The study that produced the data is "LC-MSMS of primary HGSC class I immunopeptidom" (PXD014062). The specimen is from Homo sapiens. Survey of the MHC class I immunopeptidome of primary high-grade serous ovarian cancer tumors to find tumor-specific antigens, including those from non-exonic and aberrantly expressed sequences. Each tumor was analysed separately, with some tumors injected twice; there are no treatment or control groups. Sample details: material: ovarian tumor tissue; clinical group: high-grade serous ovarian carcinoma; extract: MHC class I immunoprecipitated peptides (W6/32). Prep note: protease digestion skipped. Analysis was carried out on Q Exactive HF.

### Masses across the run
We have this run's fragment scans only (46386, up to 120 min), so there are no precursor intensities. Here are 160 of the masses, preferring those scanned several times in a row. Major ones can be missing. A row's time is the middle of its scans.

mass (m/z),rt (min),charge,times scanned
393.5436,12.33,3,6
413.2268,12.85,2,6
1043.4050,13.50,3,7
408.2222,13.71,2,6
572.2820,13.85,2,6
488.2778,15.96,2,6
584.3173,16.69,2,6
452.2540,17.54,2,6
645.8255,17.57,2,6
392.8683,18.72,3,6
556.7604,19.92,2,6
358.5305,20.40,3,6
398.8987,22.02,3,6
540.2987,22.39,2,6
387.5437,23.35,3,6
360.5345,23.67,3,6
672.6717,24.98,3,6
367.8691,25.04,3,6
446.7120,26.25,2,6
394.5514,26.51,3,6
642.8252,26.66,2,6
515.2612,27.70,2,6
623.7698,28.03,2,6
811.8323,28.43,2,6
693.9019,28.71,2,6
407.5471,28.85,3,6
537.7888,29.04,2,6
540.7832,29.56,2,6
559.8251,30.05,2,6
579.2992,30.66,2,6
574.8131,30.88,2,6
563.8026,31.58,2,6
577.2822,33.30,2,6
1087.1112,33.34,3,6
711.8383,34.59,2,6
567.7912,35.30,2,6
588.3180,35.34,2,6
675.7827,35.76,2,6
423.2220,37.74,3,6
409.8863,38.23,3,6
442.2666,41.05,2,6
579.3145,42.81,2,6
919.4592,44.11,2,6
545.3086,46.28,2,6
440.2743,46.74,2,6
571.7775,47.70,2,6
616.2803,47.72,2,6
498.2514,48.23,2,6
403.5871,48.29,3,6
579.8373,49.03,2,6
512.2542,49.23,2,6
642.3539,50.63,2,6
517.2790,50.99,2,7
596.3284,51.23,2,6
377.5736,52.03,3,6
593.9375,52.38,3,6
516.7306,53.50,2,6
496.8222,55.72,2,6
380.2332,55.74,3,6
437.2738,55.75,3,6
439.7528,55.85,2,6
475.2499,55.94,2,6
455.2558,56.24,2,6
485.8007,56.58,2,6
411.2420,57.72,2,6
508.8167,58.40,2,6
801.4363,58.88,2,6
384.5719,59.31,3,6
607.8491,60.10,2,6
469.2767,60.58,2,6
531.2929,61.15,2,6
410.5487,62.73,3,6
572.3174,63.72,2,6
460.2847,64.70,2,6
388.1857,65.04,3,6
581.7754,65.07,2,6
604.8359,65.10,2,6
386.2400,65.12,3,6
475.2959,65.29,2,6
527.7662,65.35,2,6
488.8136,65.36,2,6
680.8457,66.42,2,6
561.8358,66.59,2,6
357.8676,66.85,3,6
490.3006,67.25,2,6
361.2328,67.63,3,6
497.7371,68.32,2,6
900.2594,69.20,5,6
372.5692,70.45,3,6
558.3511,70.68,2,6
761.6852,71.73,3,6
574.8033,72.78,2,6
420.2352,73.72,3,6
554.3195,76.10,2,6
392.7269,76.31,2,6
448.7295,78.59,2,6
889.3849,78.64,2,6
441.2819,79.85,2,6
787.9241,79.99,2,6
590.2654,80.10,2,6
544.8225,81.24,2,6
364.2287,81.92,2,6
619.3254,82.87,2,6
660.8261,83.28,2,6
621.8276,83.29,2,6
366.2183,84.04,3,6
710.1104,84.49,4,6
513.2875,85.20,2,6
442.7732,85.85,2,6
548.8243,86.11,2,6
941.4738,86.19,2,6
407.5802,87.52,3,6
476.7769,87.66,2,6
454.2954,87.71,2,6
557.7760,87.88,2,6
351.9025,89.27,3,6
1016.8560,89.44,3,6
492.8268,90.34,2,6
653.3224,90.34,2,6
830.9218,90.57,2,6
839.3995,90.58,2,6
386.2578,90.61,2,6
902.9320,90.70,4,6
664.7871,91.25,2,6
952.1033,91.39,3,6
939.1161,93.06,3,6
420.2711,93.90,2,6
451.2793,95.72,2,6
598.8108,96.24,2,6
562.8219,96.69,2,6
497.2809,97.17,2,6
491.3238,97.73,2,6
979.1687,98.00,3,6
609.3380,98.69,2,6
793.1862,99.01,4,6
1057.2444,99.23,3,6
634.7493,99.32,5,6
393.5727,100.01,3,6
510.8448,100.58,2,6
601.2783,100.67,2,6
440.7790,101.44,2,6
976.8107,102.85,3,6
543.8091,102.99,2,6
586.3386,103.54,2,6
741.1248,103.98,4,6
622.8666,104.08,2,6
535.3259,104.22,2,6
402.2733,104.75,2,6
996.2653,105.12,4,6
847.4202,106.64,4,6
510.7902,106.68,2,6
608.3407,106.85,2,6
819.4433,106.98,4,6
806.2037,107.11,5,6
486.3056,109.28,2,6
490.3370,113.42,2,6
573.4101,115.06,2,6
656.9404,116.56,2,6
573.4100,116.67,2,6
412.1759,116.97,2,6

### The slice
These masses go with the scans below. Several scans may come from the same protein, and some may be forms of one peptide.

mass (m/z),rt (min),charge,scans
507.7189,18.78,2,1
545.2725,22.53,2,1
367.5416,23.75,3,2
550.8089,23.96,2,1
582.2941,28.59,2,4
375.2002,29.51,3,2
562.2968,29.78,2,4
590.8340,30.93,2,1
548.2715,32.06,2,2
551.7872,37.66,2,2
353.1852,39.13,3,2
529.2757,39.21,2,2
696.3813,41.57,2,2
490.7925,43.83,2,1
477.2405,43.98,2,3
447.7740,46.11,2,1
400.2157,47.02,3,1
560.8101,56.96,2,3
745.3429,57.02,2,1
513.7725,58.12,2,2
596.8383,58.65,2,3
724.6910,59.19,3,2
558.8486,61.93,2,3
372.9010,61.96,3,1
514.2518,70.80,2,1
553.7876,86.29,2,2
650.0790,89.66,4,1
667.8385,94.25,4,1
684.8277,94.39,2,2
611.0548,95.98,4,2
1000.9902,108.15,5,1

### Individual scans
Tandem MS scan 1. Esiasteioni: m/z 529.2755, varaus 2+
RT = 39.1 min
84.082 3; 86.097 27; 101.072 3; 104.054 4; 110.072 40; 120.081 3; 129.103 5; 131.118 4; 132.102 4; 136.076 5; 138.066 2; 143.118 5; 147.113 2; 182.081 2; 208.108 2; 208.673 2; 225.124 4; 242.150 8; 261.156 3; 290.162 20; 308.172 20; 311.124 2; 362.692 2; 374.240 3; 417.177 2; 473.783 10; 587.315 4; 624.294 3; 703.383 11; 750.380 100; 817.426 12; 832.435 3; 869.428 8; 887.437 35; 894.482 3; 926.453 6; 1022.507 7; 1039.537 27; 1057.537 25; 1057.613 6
Ion assignments: Imm-L/I at 86.097 | Imm-H at 110.072 | Imm-Y at 136.076 | a2 at 143.118 | y1 at 182.081 | b3-H2O at 290.162 | b3 at 308.172 | y6 at 750.380 | y7-H2O at 869.428 | y7 at 887.437 | precursor at 1057.537
Shortlist:
  GLHPERVSY: 90%
Protein: Disintegrin and metalloproteinase domain-containing protein 8 (ADAM8, P78325)

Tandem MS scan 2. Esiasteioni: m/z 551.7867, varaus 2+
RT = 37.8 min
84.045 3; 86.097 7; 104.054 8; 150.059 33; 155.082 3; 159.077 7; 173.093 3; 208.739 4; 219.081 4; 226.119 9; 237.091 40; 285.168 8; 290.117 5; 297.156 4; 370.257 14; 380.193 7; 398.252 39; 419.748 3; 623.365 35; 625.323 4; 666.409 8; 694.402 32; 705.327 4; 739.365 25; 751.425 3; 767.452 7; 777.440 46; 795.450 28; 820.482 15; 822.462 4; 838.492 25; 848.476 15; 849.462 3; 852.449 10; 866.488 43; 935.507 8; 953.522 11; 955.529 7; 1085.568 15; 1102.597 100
Ion assignments: Imm-Q-NH3 at 84.045 | Imm-L/I at 86.097 | Imm-M at 104.054 | y1 at 150.059 | internal AT-H2O at 155.082 | internal AS at 159.077 | internal AT at 173.093 | y2-H2O at 219.081 | internal PQ at 226.119 | y2 at 237.091 | b2 at 285.168 | y3-H2O at 290.117 | internal PQA at 297.156 | a3 at 370.257 | b3 at 398.252 | b5 at 623.365 | a6 at 666.409 | b6 at 694.402 | y7 at 705.327 | a7 at 767.452 | b7-H2O at 777.440 | b7 at 795.450 | a8 at 838.492 | b8-H2O at 848.476 | b8-NH3 at 849.462 | b8 at 866.488 | b9-H2O at 935.507 | b9 at 953.522
Shortlist:
  RQIPQATASM: 99%
Protein: D-3-phosphoglycerate dehydrogenase (PHGDH, O43175)

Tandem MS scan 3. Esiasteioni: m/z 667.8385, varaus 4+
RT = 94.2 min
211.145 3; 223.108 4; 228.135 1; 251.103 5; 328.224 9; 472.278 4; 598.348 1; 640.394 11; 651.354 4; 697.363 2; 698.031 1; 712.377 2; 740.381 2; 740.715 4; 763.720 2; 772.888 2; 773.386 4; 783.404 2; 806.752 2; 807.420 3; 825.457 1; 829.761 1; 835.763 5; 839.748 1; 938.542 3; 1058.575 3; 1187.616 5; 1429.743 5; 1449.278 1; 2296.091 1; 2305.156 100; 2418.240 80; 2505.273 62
Ion assignments: a2 at 223.108 | b2 at 251.103 | y9²⁺ at 472.278 | y6-NH3 at 598.348 | y18³⁺ at 697.363 | y14²⁺ at 772.888 | y21³⁺ at 806.752 | y22³⁺ at 835.763 | y10 at 1058.575 | y11 at 1187.616 | y13 at 1429.743 | y20 at 2305.156 | y21 at 2418.240 | y22 at 2505.273
Shortlist:
  YSISQERFLDELEDEAKAARARA: 90%
Protein: Cytochrome c oxidase assembly factor 3 homolog, mitochondrial (COA3, Q9Y2R0)

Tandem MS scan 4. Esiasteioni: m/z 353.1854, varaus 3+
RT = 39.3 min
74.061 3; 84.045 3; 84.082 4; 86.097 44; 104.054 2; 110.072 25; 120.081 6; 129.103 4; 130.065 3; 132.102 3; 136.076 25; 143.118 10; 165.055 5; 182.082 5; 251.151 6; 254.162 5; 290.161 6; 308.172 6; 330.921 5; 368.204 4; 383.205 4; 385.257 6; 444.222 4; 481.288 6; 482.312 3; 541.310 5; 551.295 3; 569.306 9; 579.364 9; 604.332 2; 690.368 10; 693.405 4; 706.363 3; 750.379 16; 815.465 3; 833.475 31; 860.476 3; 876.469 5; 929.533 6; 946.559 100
The same neutral mass as scan 1, at another charge and at about the same time. The peaks in common include scan 1's b3, y1 and y6.
Ion assignments: Imm-E-H2O at 84.045 | Imm-L/I at 86.097 | Imm-H at 110.072 | Imm-Y at 136.076 | a2 at 143.118 | y1 at 182.082 | b3-H2O at 290.161 | b3 at 308.172 | internal PER at 383.205 | y7²⁺ at 444.222 | internal PERVS at 569.306 | b6 at 690.368 | y6 at 750.379 | b8 at 876.469
Shortlist:
  GLHPERVSY: 99%
Protein: Disintegrin and metalloproteinase domain-containing protein 8 (ADAM8, P78325)
Probable second peptide in the scan: IPRNPPPRL [z=3] - y1 at 132.102 | y3 at 385.257 | b4 at 481.288 | y4 at 482.312 | y5 at 579.364 | y6 at 693.405 | y8 at 946.559

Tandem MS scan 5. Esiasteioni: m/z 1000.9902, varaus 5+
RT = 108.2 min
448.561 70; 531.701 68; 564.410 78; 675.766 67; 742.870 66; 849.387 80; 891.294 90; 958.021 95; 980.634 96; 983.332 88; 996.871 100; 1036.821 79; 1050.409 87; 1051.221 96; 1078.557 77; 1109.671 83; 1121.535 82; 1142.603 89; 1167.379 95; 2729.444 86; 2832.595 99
Ion assignments: none
Shortlist: not identified

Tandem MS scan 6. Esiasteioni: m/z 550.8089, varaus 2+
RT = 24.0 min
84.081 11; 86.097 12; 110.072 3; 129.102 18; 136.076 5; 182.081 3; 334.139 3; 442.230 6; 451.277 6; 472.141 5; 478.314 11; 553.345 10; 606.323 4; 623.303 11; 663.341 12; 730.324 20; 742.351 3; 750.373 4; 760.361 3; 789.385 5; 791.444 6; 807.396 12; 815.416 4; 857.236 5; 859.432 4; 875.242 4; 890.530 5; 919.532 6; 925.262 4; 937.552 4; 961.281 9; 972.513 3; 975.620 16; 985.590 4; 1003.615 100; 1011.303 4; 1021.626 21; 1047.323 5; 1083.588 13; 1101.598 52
Ion assignments: Imm-K-NH3 at 84.081 | Imm-L/I at 86.097 | Imm-H at 110.072 | Imm-Y at 136.076 | y1 at 182.081 | b4 at 478.314 | y5 at 623.303 | y6-H2O at 742.351 | y6 at 760.361 | b7 at 791.444 | y7 at 859.432 | b8 at 919.532 | y8 at 972.513
Shortlist:
  KLVHPTDKY: 99%
Protein: Cytoplasmic FMR1-interacting protein 1 (CYFIP1, Q7L576)

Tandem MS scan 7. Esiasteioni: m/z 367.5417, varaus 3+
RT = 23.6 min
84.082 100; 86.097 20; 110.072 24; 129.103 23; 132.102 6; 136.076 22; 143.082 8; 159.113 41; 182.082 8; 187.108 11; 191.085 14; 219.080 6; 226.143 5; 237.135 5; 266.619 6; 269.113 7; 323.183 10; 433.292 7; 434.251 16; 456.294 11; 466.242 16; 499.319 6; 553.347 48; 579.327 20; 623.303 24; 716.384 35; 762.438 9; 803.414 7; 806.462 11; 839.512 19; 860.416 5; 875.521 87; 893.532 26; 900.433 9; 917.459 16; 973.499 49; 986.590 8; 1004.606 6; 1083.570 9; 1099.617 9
Ion assignments: Imm-K-NH3 at 84.082 | Imm-L/I at 86.097 | Imm-H at 110.072 | Imm-Y at 136.076 | y1 at 182.082 | y5 at 623.303
Shortlist:
  KLVHPTDKY: 90%
Protein: Cytoplasmic FMR1-interacting protein 1 (CYFIP1, Q7L576)

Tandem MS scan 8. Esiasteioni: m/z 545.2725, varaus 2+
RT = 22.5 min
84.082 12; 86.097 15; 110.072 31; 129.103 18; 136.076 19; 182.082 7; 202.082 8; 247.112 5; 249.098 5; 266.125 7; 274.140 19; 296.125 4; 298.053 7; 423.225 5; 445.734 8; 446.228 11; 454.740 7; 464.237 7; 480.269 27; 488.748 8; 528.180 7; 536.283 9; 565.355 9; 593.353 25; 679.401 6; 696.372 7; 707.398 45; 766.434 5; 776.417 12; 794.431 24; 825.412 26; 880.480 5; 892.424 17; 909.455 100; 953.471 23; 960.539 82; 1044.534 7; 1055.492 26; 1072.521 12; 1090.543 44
Ion assignments: Imm-L/I at 86.097 | Imm-H at 110.072 | Imm-Y at 136.076 | y1 at 182.082 | y2 at 296.125 | b8-H2O²⁺ at 445.734 | b8-NH3²⁺ at 446.228 | b8²⁺ at 454.740 | b4 at 480.269 | a5 at 565.355 | b5 at 593.353 | a6 at 679.401 | b6 at 707.398 | a7 at 766.434 | b7-H2O at 776.417 | b7 at 794.431
Shortlist:
  RVSHINSNY: 90%
Protein: Phosphatidylinositol-3,5-bisphosphate 3-phosphatase MTMR4 (MTMR4, Q9NYA4)
Probable second peptide in the scan: HQEIARSSY [z=2] - b2 at 266.125 | y6 at 696.372 | y7 at 825.412 | b8 at 909.455 | y8 at 953.471

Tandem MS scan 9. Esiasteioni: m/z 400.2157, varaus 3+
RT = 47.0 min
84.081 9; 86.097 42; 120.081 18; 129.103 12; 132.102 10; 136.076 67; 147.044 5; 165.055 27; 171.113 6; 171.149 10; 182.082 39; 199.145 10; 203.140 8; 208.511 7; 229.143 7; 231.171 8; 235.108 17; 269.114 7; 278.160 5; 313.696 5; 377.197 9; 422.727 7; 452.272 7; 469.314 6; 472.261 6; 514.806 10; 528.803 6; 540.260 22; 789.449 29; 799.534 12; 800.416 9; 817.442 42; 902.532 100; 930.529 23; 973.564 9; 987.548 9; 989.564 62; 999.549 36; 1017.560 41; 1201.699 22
Ion assignments: Imm-L/I at 86.097 | Imm-Y at 136.076 | y1 at 182.082 | y2 at 269.114 | b4²⁺ at 278.160 | a6 at 789.449 | b6 at 817.442 | a7 at 902.532 | b7 at 930.529 | a8 at 989.564 | b8-H2O at 999.549 | b8 at 1017.560
Shortlist:
  NQRRVYISY: 99%
Protein: Histone acetyltransferase p300 (EP300, Q09472)

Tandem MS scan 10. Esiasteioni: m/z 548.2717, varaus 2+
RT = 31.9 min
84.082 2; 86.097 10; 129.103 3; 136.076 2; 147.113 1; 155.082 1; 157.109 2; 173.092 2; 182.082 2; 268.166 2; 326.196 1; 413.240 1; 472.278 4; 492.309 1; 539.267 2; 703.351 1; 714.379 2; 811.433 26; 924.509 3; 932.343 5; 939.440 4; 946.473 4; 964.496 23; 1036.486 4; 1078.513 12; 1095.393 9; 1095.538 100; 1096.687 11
Ion assignments: precursor-H2O²⁺ at 539.267 | b6 at 703.351 | y8 at 939.440 | b8 at 946.473 | precursor at 1095.538
Shortlist:
  RPSSFQSRM: 90%
Protein: Opioid growth factor receptor (OGFR, Q9NZT2)

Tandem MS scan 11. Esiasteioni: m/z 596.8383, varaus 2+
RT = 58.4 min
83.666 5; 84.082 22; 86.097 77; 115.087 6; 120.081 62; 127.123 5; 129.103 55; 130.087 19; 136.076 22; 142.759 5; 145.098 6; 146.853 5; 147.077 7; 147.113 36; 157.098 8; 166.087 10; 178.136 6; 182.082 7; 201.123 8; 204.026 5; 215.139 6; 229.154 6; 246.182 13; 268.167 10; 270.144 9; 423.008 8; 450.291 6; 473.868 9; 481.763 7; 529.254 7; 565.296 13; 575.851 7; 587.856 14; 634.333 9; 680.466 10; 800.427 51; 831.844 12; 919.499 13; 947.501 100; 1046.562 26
Ion assignments: Imm-K-NH3 at 84.082 | Imm-L/I at 86.097 | Imm-F at 120.081 | y1-H2O at 129.103 | y1-NH3 at 130.087 | y1 at 147.113 | internal SL at 201.123 | y2-NH3 at 229.154 | y2 at 246.182 | b8 at 800.427 | a9 at 919.499 | b9 at 947.501 | b10 at 1046.562
Shortlist:
  GSLRDSALFVK: 85%
  anything else: 15%
Protein: Cdc42 effector protein 4 (CDC42EP4, Q9H3Q1)

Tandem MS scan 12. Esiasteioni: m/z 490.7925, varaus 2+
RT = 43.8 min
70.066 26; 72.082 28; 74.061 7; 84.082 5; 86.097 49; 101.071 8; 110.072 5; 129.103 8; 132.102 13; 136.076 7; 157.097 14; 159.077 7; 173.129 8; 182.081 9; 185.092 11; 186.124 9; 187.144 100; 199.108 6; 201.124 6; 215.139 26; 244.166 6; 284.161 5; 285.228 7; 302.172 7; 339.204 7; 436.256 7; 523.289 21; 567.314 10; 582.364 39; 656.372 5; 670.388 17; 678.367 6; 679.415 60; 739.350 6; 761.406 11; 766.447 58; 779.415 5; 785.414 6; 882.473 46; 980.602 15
Ion assignments: Imm-P at 70.066 | a1 at 74.061 | Imm-K-NH3 at 84.082 | Imm-L/I at 86.097 | Imm-Q at 101.071 | y1-H2O at 129.103 | internal SP-CO at 157.097 | internal IS-CO at 173.129 | internal SP at 185.092 | a2 at 187.144 | internal IS at 201.124 | b2 at 215.139 | y2 at 244.166 | b3-H2O at 284.161 | b3 at 302.172 | internal PLQ at 339.204 | internal PPLQ at 436.256 | y5 at 582.364 | y6 at 679.415 | y7 at 766.447
Shortlist:
  TISPPLQPK: 99%
Protein: ATP-dependent RNA helicase DHX29 (DHX29, Q7Z478)

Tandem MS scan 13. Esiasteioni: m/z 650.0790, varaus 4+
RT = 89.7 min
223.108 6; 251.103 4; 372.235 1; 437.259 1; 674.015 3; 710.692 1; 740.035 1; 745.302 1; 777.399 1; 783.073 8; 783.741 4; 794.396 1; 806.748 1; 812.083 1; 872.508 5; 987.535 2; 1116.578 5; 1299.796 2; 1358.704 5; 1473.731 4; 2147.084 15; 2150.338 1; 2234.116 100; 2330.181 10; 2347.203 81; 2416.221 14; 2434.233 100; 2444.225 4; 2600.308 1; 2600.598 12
Against scan 3, this peptide measures about 71.04 Da lighter. Recurring here: scan 3's b2. Moved by the same mass: scan 3's y10 to 987.535 (y9 here), y11 to 1116.578 (y10 here), y13 to 1358.704 (y12 here), y20 to 2234.116 (y19 here), y21 to 2347.203 (y20 here).
Ion assignments: a2 at 223.108 | b2 at 251.103 | y7²⁺ at 372.235 | y20³⁺ at 783.073 | y21³⁺ at 812.083 | y8 at 872.508 | y9 at 987.535 | y10 at 1116.578 | y12 at 1358.704 | y13 at 1473.731 | y18 at 2147.084 | y19 at 2234.116 | y20-NH3 at 2330.181 | y20 at 2347.203 | y21-H2O at 2416.221 | y21 at 2434.233
Shortlist:
  YSISQERFLDELEDEAKAARAR: 90%
Protein: Cytochrome c oxidase assembly factor 3 homolog, mitochondrial (COA3, Q9Y2R0)

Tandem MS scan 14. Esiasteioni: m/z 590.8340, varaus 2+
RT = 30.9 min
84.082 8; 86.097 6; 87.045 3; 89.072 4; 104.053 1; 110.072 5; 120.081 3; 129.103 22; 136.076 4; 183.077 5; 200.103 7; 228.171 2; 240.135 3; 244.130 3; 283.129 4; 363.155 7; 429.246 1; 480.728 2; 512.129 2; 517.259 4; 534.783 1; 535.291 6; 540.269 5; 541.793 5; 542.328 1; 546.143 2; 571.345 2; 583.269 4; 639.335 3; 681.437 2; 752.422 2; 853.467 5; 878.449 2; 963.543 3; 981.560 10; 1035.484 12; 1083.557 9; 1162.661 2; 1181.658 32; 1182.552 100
Ion assignments: Imm-K-NH3 at 84.082 | Imm-L/I at 86.097 | Imm-Y at 136.076 | b2-NH3 at 183.077 | b2 at 200.103 | y2 at 283.129 | b4 at 429.246 | y4 at 540.269 | b5 at 542.328 | y5 at 639.335 | y6 at 752.422 | y7 at 853.467 | y8-H2O at 963.543 | y8 at 981.560
Shortlist:
  AQKTIVKETY: 99%
Protein: Exocyst complex component 7 (EXOC7, Q9UPT5)

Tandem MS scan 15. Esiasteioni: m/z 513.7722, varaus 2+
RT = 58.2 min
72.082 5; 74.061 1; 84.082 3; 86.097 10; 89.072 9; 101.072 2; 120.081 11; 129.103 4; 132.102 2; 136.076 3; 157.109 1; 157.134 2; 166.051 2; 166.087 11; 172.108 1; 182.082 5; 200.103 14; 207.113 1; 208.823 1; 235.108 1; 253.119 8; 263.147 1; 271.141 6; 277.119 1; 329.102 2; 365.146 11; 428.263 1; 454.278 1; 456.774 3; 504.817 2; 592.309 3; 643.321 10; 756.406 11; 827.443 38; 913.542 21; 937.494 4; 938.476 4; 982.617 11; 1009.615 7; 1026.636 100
Ion assignments: Imm-L/I at 86.097 | Imm-Q at 101.072 | Imm-F at 120.081 | Imm-Y at 136.076 | a2 at 172.108 | y1 at 182.082 | b2 at 200.103 | y2-H2O at 235.108 | y2 at 253.119 | b3 at 271.141 | internal AISR at 428.263 | y5 at 643.321 | y6 at 756.406 | y7 at 827.443 | y8-H2O at 937.494 | y8-NH3 at 938.476
Shortlist:
  AQAISRFAY: 99%
Protein: Translation initiation factor eIF2B subunit delta (EIF2B4, Q9UI10)

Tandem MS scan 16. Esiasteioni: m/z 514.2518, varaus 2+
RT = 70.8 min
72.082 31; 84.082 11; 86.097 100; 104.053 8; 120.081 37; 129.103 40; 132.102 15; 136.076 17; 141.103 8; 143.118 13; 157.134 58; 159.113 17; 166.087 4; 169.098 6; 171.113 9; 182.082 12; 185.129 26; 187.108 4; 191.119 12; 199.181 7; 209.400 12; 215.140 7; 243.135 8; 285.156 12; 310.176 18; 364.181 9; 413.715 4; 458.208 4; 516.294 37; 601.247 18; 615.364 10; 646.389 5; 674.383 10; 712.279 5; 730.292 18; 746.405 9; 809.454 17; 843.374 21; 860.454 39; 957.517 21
Ion assignments: Imm-K-NH3 at 84.082 | Imm-L/I at 86.097 | Imm-M at 104.053 | Imm-Y at 136.076 | a2 at 157.134 | y1 at 182.082 | b2 at 185.129 | internal IE-CO at 215.140 | internal IE at 243.135 | y2 at 310.176 | y5 at 601.247 | y6-H2O at 712.279 | y6 at 730.292 | y7 at 843.374
Shortlist:
  ALIECGMKY: 99%
Protein: Protein tyrosine phosphatase type IVA 2 (PTP4A2, Q12974)

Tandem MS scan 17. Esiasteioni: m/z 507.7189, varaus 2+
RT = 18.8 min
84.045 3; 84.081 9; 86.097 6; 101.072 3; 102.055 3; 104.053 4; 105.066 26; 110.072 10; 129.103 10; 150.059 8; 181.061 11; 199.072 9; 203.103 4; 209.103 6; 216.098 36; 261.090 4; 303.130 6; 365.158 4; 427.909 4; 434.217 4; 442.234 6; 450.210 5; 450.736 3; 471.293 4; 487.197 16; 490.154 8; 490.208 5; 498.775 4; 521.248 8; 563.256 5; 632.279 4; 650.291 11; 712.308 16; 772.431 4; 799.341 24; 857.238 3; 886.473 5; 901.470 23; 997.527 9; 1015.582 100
Ion assignments: Imm-E-H2O at 84.045 | Imm-Q at 101.072 | Imm-E at 102.055 | Imm-M at 104.053 | Imm-H at 110.072 | y1 at 150.059 | b2-NH3 at 199.072 | b2 at 216.098 | y2-H2O at 261.090 | b3 at 303.130 | internal PQHA at 434.217 | internal SPQH at 450.210 | y4 at 487.197 | internal PQHAE at 563.256 | y6 at 712.308 | y7 at 799.341
Shortlist:
  SQSPQHAEM: 99%
Protein: B-cell lymphoma 6 protein (BCL6, P41182)

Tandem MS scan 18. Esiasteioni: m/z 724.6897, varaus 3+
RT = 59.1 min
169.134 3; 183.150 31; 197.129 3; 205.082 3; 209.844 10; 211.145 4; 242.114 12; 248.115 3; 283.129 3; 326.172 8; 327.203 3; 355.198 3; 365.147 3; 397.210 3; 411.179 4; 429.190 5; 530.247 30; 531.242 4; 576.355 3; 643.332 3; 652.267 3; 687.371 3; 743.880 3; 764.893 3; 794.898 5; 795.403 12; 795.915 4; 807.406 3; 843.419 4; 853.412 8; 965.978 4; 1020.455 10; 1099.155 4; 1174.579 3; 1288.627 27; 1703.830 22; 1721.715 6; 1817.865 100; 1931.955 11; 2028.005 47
Ion assignments: internal PV-CO at 169.134 | internal PI-CO at 183.150 | internal PV at 197.129 | y2 at 205.082 | internal PI at 211.145 | b3 at 242.114 | internal PVE at 326.172 | a4 at 327.203 | b4 at 355.198 | internal PVEA at 397.210 | y5 at 530.247 | y6 at 643.332 | y14²⁺ at 794.898 | y15-H2O²⁺ at 843.419 | y17²⁺ at 965.978 | y15 at 1703.830 | y16 at 1817.865 | y18 at 2028.005
Shortlist:
  SGPINDTDANPRYKIPVEAD: 90%
Protein: Caspase-7 (CASP7, P55210)

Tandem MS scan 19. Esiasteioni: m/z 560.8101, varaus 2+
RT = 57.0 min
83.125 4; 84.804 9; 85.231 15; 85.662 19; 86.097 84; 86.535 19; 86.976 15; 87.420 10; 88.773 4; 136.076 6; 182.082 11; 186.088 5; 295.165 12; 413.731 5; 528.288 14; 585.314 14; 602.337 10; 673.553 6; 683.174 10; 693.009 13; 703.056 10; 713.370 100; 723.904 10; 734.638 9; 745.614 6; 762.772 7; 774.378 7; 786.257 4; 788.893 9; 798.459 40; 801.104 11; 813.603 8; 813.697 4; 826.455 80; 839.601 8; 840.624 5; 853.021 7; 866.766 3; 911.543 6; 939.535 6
Ion assignments: Imm-L/I at 86.097 | Imm-Y at 136.076 | y1 at 182.082 | internal GQ at 186.088 | y2 at 295.165 | b9²⁺ at 413.731 | b6 at 528.288 | b7 at 585.314 | b8 at 713.370 | a9 at 798.459 | b9 at 826.455 | a10 at 911.543 | b10 at 939.535
Shortlist:
  RAAGTAGQLLY: 99%
Protein: ETS homologous factor (EHF, Q9NZC4)

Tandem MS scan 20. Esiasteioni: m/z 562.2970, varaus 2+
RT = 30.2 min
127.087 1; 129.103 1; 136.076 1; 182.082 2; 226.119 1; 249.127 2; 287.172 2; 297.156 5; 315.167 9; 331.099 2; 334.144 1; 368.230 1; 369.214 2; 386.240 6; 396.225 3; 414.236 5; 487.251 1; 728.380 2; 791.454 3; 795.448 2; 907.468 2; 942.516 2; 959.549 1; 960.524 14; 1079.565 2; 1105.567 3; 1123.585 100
Ion assignments: Imm-Y at 136.076 | y1 at 182.082 | b6 at 728.380 | y6 at 795.448 | y7-NH3 at 907.468 | b8 at 942.516 | precursor at 1123.585
Shortlist:
  AQERSRLTY: 90%
Protein: Putative rhophilin-2-like protein RHPN2P1 (RHPN2P1, A8MT19) (or a close relative)

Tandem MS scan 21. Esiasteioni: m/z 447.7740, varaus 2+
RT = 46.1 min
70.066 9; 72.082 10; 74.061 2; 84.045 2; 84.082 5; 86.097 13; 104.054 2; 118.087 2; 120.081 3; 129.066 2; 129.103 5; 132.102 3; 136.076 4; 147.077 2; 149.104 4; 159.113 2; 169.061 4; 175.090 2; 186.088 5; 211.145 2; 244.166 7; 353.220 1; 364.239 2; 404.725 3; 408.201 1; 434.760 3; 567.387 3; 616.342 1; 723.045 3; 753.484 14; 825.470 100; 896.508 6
Ion assignments: Imm-P at 70.066 | Imm-Q-NH3 at 84.045 | Imm-K-NH3 at 84.082 | Imm-L/I at 86.097 | y1-H2O at 129.103 | b2-NH3 at 169.061 | b2 at 186.088 | y2 at 244.166 | y5 at 567.387
Shortlist:
  GQAAPLLPK: 90%
Protein: NUAK family SNF1-like kinase 2 (NUAK2, Q9H093)

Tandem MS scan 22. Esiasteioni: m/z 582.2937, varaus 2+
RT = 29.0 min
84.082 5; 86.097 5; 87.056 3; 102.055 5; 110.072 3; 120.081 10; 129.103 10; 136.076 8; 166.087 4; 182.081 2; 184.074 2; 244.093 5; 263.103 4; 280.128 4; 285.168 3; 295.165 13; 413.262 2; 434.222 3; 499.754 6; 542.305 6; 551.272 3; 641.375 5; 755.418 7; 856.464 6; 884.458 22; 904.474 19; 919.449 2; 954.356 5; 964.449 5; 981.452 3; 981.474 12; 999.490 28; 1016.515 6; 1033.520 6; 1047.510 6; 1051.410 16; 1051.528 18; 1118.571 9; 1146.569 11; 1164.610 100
Ion assignments: Imm-K-NH3 at 84.082 | Imm-N at 87.056 | Imm-E at 102.055 | Imm-F at 120.081 | y1 at 166.087 | y2-NH3 at 263.103 | y2 at 280.128 | b2 at 285.168 | b3 at 413.262 | b7-NH3²⁺ at 434.222 | b8²⁺ at 499.754 | b4 at 542.305 | b5 at 641.375 | b6 at 755.418 | a7 at 856.464 | b7 at 884.458 | b8-NH3 at 981.474
Shortlist:
  RQKEVNENF: 99%
Protein: NADH dehydrogenase [ubiquinone] iron-sulfur protein 6, mitochondrial (NDUFS6, O75380)

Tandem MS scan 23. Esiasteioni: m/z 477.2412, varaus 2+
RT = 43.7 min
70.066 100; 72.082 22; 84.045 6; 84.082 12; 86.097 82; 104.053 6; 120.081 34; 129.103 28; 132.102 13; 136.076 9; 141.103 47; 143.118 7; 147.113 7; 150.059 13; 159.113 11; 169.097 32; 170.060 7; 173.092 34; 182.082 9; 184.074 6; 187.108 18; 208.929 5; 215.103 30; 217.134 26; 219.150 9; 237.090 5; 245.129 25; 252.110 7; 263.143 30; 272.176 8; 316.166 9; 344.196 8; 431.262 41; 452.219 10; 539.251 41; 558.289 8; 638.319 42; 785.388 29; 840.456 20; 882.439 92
Ion assignments: Imm-P at 70.066 | Imm-V at 72.082 | Imm-K-NH3 at 84.082 | Imm-M at 104.053 | Imm-F at 120.081 | a2 at 141.103 | y1 at 150.059 | internal VS-CO at 159.113 | b2 at 169.097 | internal VS at 187.108 | internal PF-CO at 217.134 | y2 at 237.090 | internal PF at 245.129 | b3 at 316.166 | internal PFV at 344.196 | y4 at 452.219 | y5 at 539.251 | y6 at 638.319 | y7 at 785.388 | y8 at 882.439
Shortlist:
  APFVSKSSM: 99%
Protein: Uncharacterized protein FLJ45252 (Q6ZSR9)

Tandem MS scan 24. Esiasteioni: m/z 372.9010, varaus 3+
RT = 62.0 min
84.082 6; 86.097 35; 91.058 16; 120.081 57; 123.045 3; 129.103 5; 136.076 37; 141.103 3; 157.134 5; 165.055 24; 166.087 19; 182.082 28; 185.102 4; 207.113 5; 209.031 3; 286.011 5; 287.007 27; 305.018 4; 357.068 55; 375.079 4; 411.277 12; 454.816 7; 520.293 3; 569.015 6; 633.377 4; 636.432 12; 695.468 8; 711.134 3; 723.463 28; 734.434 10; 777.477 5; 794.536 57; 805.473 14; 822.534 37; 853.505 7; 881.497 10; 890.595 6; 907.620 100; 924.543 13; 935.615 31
Ion assignments: Imm-L/I at 86.097 | Imm-Y at 136.076 | y1 at 182.082 | b5 at 636.432 | a6 at 695.468 | b6 at 723.463 | a7 at 794.536 | b7 at 822.534 | a8 at 907.620 | b8 at 935.615
Shortlist:
  RIIPRSVLY: 99%
Protein: Nucleosome assembly protein 1-like 1 (NAP1L1, P55209)

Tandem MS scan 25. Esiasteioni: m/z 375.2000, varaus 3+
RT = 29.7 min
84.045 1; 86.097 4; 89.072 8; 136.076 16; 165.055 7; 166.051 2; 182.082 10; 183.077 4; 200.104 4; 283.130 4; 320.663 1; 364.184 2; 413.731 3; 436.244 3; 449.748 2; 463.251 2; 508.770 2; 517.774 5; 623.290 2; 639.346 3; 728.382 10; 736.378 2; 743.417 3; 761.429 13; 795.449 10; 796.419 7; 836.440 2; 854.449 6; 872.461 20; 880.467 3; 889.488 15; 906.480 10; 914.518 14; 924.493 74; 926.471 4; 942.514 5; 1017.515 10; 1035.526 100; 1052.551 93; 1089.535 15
Same neutral mass as scan 20, in a different charge state. Recurring here: scan 20's b6, b8, y1 and y6.
Ion assignments: Imm-E-H2O at 84.045 | Imm-L/I at 86.097 | Imm-Y at 136.076 | y1 at 182.082 | b2-NH3 at 183.077 | b2 at 200.104 | y2 at 283.130 | b8-NH3²⁺ at 463.251 | y8-H2O²⁺ at 517.774 | y5 at 639.346 | b6 at 728.382 | y6 at 795.449 | y7-H2O at 906.480 | a8 at 914.518 | y7 at 924.493 | b8 at 942.514 | y8-NH3 at 1035.526 | y8 at 1052.551
Shortlist:
  AQERSRLTY: 99%
Protein: Putative rhophilin-2-like protein RHPN2P1 (RHPN2P1, A8MT19) (or a close relative)

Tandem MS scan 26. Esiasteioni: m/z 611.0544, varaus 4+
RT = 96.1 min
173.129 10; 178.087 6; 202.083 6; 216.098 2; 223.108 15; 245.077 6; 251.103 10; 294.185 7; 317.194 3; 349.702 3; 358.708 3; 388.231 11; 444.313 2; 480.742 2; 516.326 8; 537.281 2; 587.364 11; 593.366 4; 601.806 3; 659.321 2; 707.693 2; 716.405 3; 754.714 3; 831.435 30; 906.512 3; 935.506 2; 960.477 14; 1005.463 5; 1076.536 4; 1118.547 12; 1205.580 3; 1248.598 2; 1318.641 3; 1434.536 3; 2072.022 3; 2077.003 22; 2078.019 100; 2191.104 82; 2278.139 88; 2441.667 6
Against scan 13, the neutral mass is about 156.10 Da lighter. The peaks in common include scan 13's b2. Moved by the same mass, divided by the ion's charge: that scan's y7²⁺ to 294.185 (y6²⁺ here), y8 to 716.405 (y7 here), y9 to 831.435 (y8 here), y10 to 960.477 (y9 here), y19 to 2078.019 (y18 here).
Ion assignments: internal SQ at 216.098 | a2 at 223.108 | internal DE at 245.077 | b2 at 251.103 | y6²⁺ at 294.185 | y3 at 317.194 | y7-H2O²⁺ at 349.702 | y7²⁺ at 358.708 | y4 at 388.231 | y9²⁺ at 480.742 | y5 at 516.326 | y10²⁺ at 537.281 | y6 at 587.364 | y11²⁺ at 601.806 | y12²⁺ at 659.321 | y7 at 716.405 | y8 at 831.435 | y9 at 960.477 | y18 at 2078.019 | y19 at 2191.104 | y20 at 2278.139
Shortlist:
  YSISQERFLDELEDEAKAARA: 99%
Protein: Cytochrome c oxidase assembly factor 3 homolog, mitochondrial (COA3, Q9Y2R0)

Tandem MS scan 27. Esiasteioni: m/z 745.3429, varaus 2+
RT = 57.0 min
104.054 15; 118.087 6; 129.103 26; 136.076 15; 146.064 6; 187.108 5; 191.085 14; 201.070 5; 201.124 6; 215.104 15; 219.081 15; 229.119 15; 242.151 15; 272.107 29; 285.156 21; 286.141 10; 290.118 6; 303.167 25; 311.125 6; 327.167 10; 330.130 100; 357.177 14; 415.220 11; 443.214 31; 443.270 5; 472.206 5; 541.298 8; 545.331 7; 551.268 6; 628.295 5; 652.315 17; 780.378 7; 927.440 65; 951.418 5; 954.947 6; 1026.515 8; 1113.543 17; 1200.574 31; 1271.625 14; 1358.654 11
Ion assignments: Imm-M at 104.054 | internal SV at 187.108 | a2 at 191.085 | b2-H2O at 201.070 | b2 at 219.081 | b3-H2O at 272.107 | b3 at 290.118 | y5 at 551.268 | y6 at 652.315 | y7 at 780.378 | y8 at 927.440 | y9 at 1026.515 | y10 at 1113.543 | y11 at 1200.574 | y12 at 1271.625 | y13 at 1358.654
Shortlist:
  MSASSVFQTTDTKS: 99%
Protein: Short coiled-coil protein (SCOC, Q9UIL1)

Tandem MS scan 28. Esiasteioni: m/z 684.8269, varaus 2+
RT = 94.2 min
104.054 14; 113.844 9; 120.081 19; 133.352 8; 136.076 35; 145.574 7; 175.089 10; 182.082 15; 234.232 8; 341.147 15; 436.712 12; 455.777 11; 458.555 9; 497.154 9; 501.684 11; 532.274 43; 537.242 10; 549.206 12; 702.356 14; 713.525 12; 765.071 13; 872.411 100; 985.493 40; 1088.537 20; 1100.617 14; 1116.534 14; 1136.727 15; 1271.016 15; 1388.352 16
Ion assignments: Imm-M at 104.054 | Imm-Y at 136.076 | y1 at 182.082 | internal PQD at 341.147 | b7²⁺ at 436.712 | b4 at 532.274 | b7 at 872.411 | b8 at 985.493 | a9 at 1088.537 | b9 at 1116.534
Shortlist:
  RMLMPQDIMAY: 99%
Protein: B-cell lymphoma 6 protein (BCL6, P41182)

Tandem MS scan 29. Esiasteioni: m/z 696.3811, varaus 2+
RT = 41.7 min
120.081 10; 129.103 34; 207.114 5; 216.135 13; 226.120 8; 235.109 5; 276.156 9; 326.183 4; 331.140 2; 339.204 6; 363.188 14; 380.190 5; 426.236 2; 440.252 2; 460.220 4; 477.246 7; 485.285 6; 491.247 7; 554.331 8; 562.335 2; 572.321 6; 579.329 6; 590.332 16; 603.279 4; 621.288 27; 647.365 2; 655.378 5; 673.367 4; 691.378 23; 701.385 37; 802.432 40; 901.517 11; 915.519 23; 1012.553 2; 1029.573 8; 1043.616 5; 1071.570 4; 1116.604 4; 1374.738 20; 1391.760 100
Ion assignments: Imm-F at 120.081 | a2 at 207.114 | internal SK at 216.135 | b2 at 235.109 | y2 at 276.156 | b3-H2O at 331.140 | internal PIQ at 339.204 | y3 at 363.188 | internal PIQS at 426.236 | internal TPIQ at 440.252 | b4-NH3 at 460.220 | b4 at 477.246 | y4 at 491.247 | internal PIQSK at 554.331 | a5 at 562.335 | b5-H2O at 572.321 | y10²⁺ at 579.329 | b5 at 590.332 | b6-H2O at 673.367 | b6 at 691.378 | y6 at 701.385 | y7 at 802.432 | b8 at 901.517 | y8 at 915.519 | b9-NH3 at 1012.553 | b9 at 1029.573 | y9 at 1043.616 | b10 at 1116.604 | precursor at 1391.760
Shortlist:
  FSNKITPIQSKE: 99%
Protein: Adenylate kinase 4, mitochondrial (AK4, P27144)

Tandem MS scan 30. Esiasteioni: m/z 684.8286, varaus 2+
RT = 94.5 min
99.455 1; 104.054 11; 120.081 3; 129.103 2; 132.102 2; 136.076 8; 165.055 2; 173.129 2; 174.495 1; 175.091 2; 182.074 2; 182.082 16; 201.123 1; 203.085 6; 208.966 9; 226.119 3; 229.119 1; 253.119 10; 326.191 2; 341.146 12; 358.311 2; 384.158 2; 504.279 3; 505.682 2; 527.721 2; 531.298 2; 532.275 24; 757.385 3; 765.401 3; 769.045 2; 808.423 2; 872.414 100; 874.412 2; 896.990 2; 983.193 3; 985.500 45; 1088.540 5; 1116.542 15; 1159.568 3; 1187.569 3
The same precursor as scan 28 and at about the same time. Recurring here: that scan's b4, b7, b8, b9 and y1.
Ion assignments: Imm-M at 104.054 | Imm-Y at 136.076 | internal MA-CO at 175.091 | y1 at 182.082 | internal DI-CO at 201.123 | internal MA at 203.085 | internal PQ at 226.119 | internal DI at 229.119 | y2 at 253.119 | internal PQD at 341.146 | y3 at 384.158 | a4 at 504.279 | b4 at 532.275 | b6 at 757.385 | b7 at 872.414 | b8 at 985.500 | a9 at 1088.540 | b9 at 1116.542 | b10 at 1187.569
Shortlist:
  RMLMPQDIMAY: 99%
Protein: B-cell lymphoma 6 protein (BCL6, P41182)

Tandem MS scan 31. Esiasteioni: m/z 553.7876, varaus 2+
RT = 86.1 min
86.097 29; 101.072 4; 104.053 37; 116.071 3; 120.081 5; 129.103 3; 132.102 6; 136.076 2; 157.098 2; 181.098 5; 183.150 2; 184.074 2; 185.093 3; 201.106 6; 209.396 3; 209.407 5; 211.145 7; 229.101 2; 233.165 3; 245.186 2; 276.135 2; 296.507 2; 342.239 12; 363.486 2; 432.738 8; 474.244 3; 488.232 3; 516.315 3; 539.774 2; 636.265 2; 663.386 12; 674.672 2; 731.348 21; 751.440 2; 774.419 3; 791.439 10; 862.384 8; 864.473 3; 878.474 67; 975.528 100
Ion assignments: Imm-L/I at 86.097 | Imm-Q at 101.072 | Imm-M at 104.053 | Imm-F at 120.081 | y1 at 132.102 | internal PS-CO at 157.098 | internal PS at 185.093 | a2 at 201.106 | b2 at 229.101 | y2 at 245.186 | internal QF at 276.135 | y4 at 516.315 | y5 at 663.386 | internal PSQFRD at 731.348 | y6-NH3 at 774.419 | y6 at 791.439 | b7 at 862.384 | y7 at 878.474 | y8 at 975.528
Shortlist:
  MPSQFRDIL: 99%
Protein: Histone acetyltransferase p300 (EP300, Q09472)

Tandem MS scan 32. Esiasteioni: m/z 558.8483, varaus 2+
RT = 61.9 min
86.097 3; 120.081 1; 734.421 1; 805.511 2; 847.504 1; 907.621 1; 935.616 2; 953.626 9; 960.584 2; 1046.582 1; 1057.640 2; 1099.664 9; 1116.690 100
Ion assignments: Imm-L/I at 86.097 | y6 at 734.421 | b7-NH3 at 805.511 | y7 at 847.504 | a8 at 907.621 | b8 at 935.616 | y8 at 960.584 | precursor at 1116.690
Shortlist:
  RIIPRSVLY: 90%
Protein: Nucleosome assembly protein 1-like 1 (NAP1L1, P55209)

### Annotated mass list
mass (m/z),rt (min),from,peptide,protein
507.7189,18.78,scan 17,SQSPQHAEM,BCL6
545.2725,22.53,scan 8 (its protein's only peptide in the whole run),RVSHINSNY,MTMR4 (rests on one peptide)
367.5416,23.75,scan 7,KLVHPTDKY,CYFIP1
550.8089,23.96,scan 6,KLVHPTDKY,CYFIP1
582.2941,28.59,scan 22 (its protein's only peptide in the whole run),RQKEVNENF,NDUFS6 (rests on one peptide)
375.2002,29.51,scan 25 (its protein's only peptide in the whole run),AQERSRLTY,RHPN2P1 (or a close relative) (rests on one peptide)
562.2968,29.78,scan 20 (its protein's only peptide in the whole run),AQERSRLTY,RHPN2P1 (or a close relative) (rests on one peptide)
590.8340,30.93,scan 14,AQKTIVKETY,EXOC7
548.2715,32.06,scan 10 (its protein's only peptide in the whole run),RPSSFQSRM,OGFR (rests on one peptide)
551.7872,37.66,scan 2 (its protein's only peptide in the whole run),RQIPQATASM,PHGDH (rests on one peptide)
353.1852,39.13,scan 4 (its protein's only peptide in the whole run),GLHPERVSY,ADAM8 (rests on one peptide)
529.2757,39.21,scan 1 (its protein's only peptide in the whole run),GLHPERVSY,ADAM8 (rests on one peptide)
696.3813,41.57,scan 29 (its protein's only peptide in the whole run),FSNKITPIQSKE,AK4 (rests on one peptide)
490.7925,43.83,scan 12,TISPPLQPK,DHX29
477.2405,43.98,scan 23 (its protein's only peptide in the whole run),APFVSKSSM,Uncharacterized protein FLJ45252 (Q6ZSR9) (rests on one peptide)
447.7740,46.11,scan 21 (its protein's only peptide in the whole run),GQAAPLLPK,NUAK2 (rests on one peptide)
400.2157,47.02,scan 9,NQRRVYISY,EP300
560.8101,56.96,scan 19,RAAGTAGQLLY,EHF
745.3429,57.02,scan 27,MSASSVFQTTDTKS,SCOC
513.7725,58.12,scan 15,AQAISRFAY,EIF2B4
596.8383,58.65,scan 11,GSLRDSALFVK,CDC42EP4
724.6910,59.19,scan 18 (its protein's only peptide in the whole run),SGPINDTDANPRYKIPVEAD,CASP7 (rests on one peptide)
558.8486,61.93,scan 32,RIIPRSVLY,NAP1L1
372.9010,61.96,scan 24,RIIPRSVLY,NAP1L1
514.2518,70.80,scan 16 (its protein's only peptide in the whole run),ALIECGMKY,PTP4A2 (rests on one peptide)
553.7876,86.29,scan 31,MPSQFRDIL,EP300
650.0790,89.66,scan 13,YSISQERFLDELEDEAKAARAR,COA3
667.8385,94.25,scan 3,YSISQERFLDELEDEAKAARARA,COA3
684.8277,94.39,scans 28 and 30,RMLMPQDIMAY,BCL6
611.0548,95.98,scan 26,YSISQERFLDELEDEAKAARA,COA3
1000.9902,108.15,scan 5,no label,-

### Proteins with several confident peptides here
- Scans 3, 13 and 26: 3 peptides of Cytochrome c oxidase assembly factor 3 homolog, mitochondrial (COA3, Q9Y2R0). These scans cover residues 77-99 of its 106 residues.
- Scans 9 and 31: 2 peptides of Histone acetyltransferase p300 (EP300, Q09472). These scans cover residues 1389-1397 and 2175-2183 of its 2414 residues.
- Scans 17, 28 and 30: 2 peptides of B-cell lymphoma 6 protein (BCL6, P41182). These scans cover residues 147-157 and 480-488 of its 706 residues.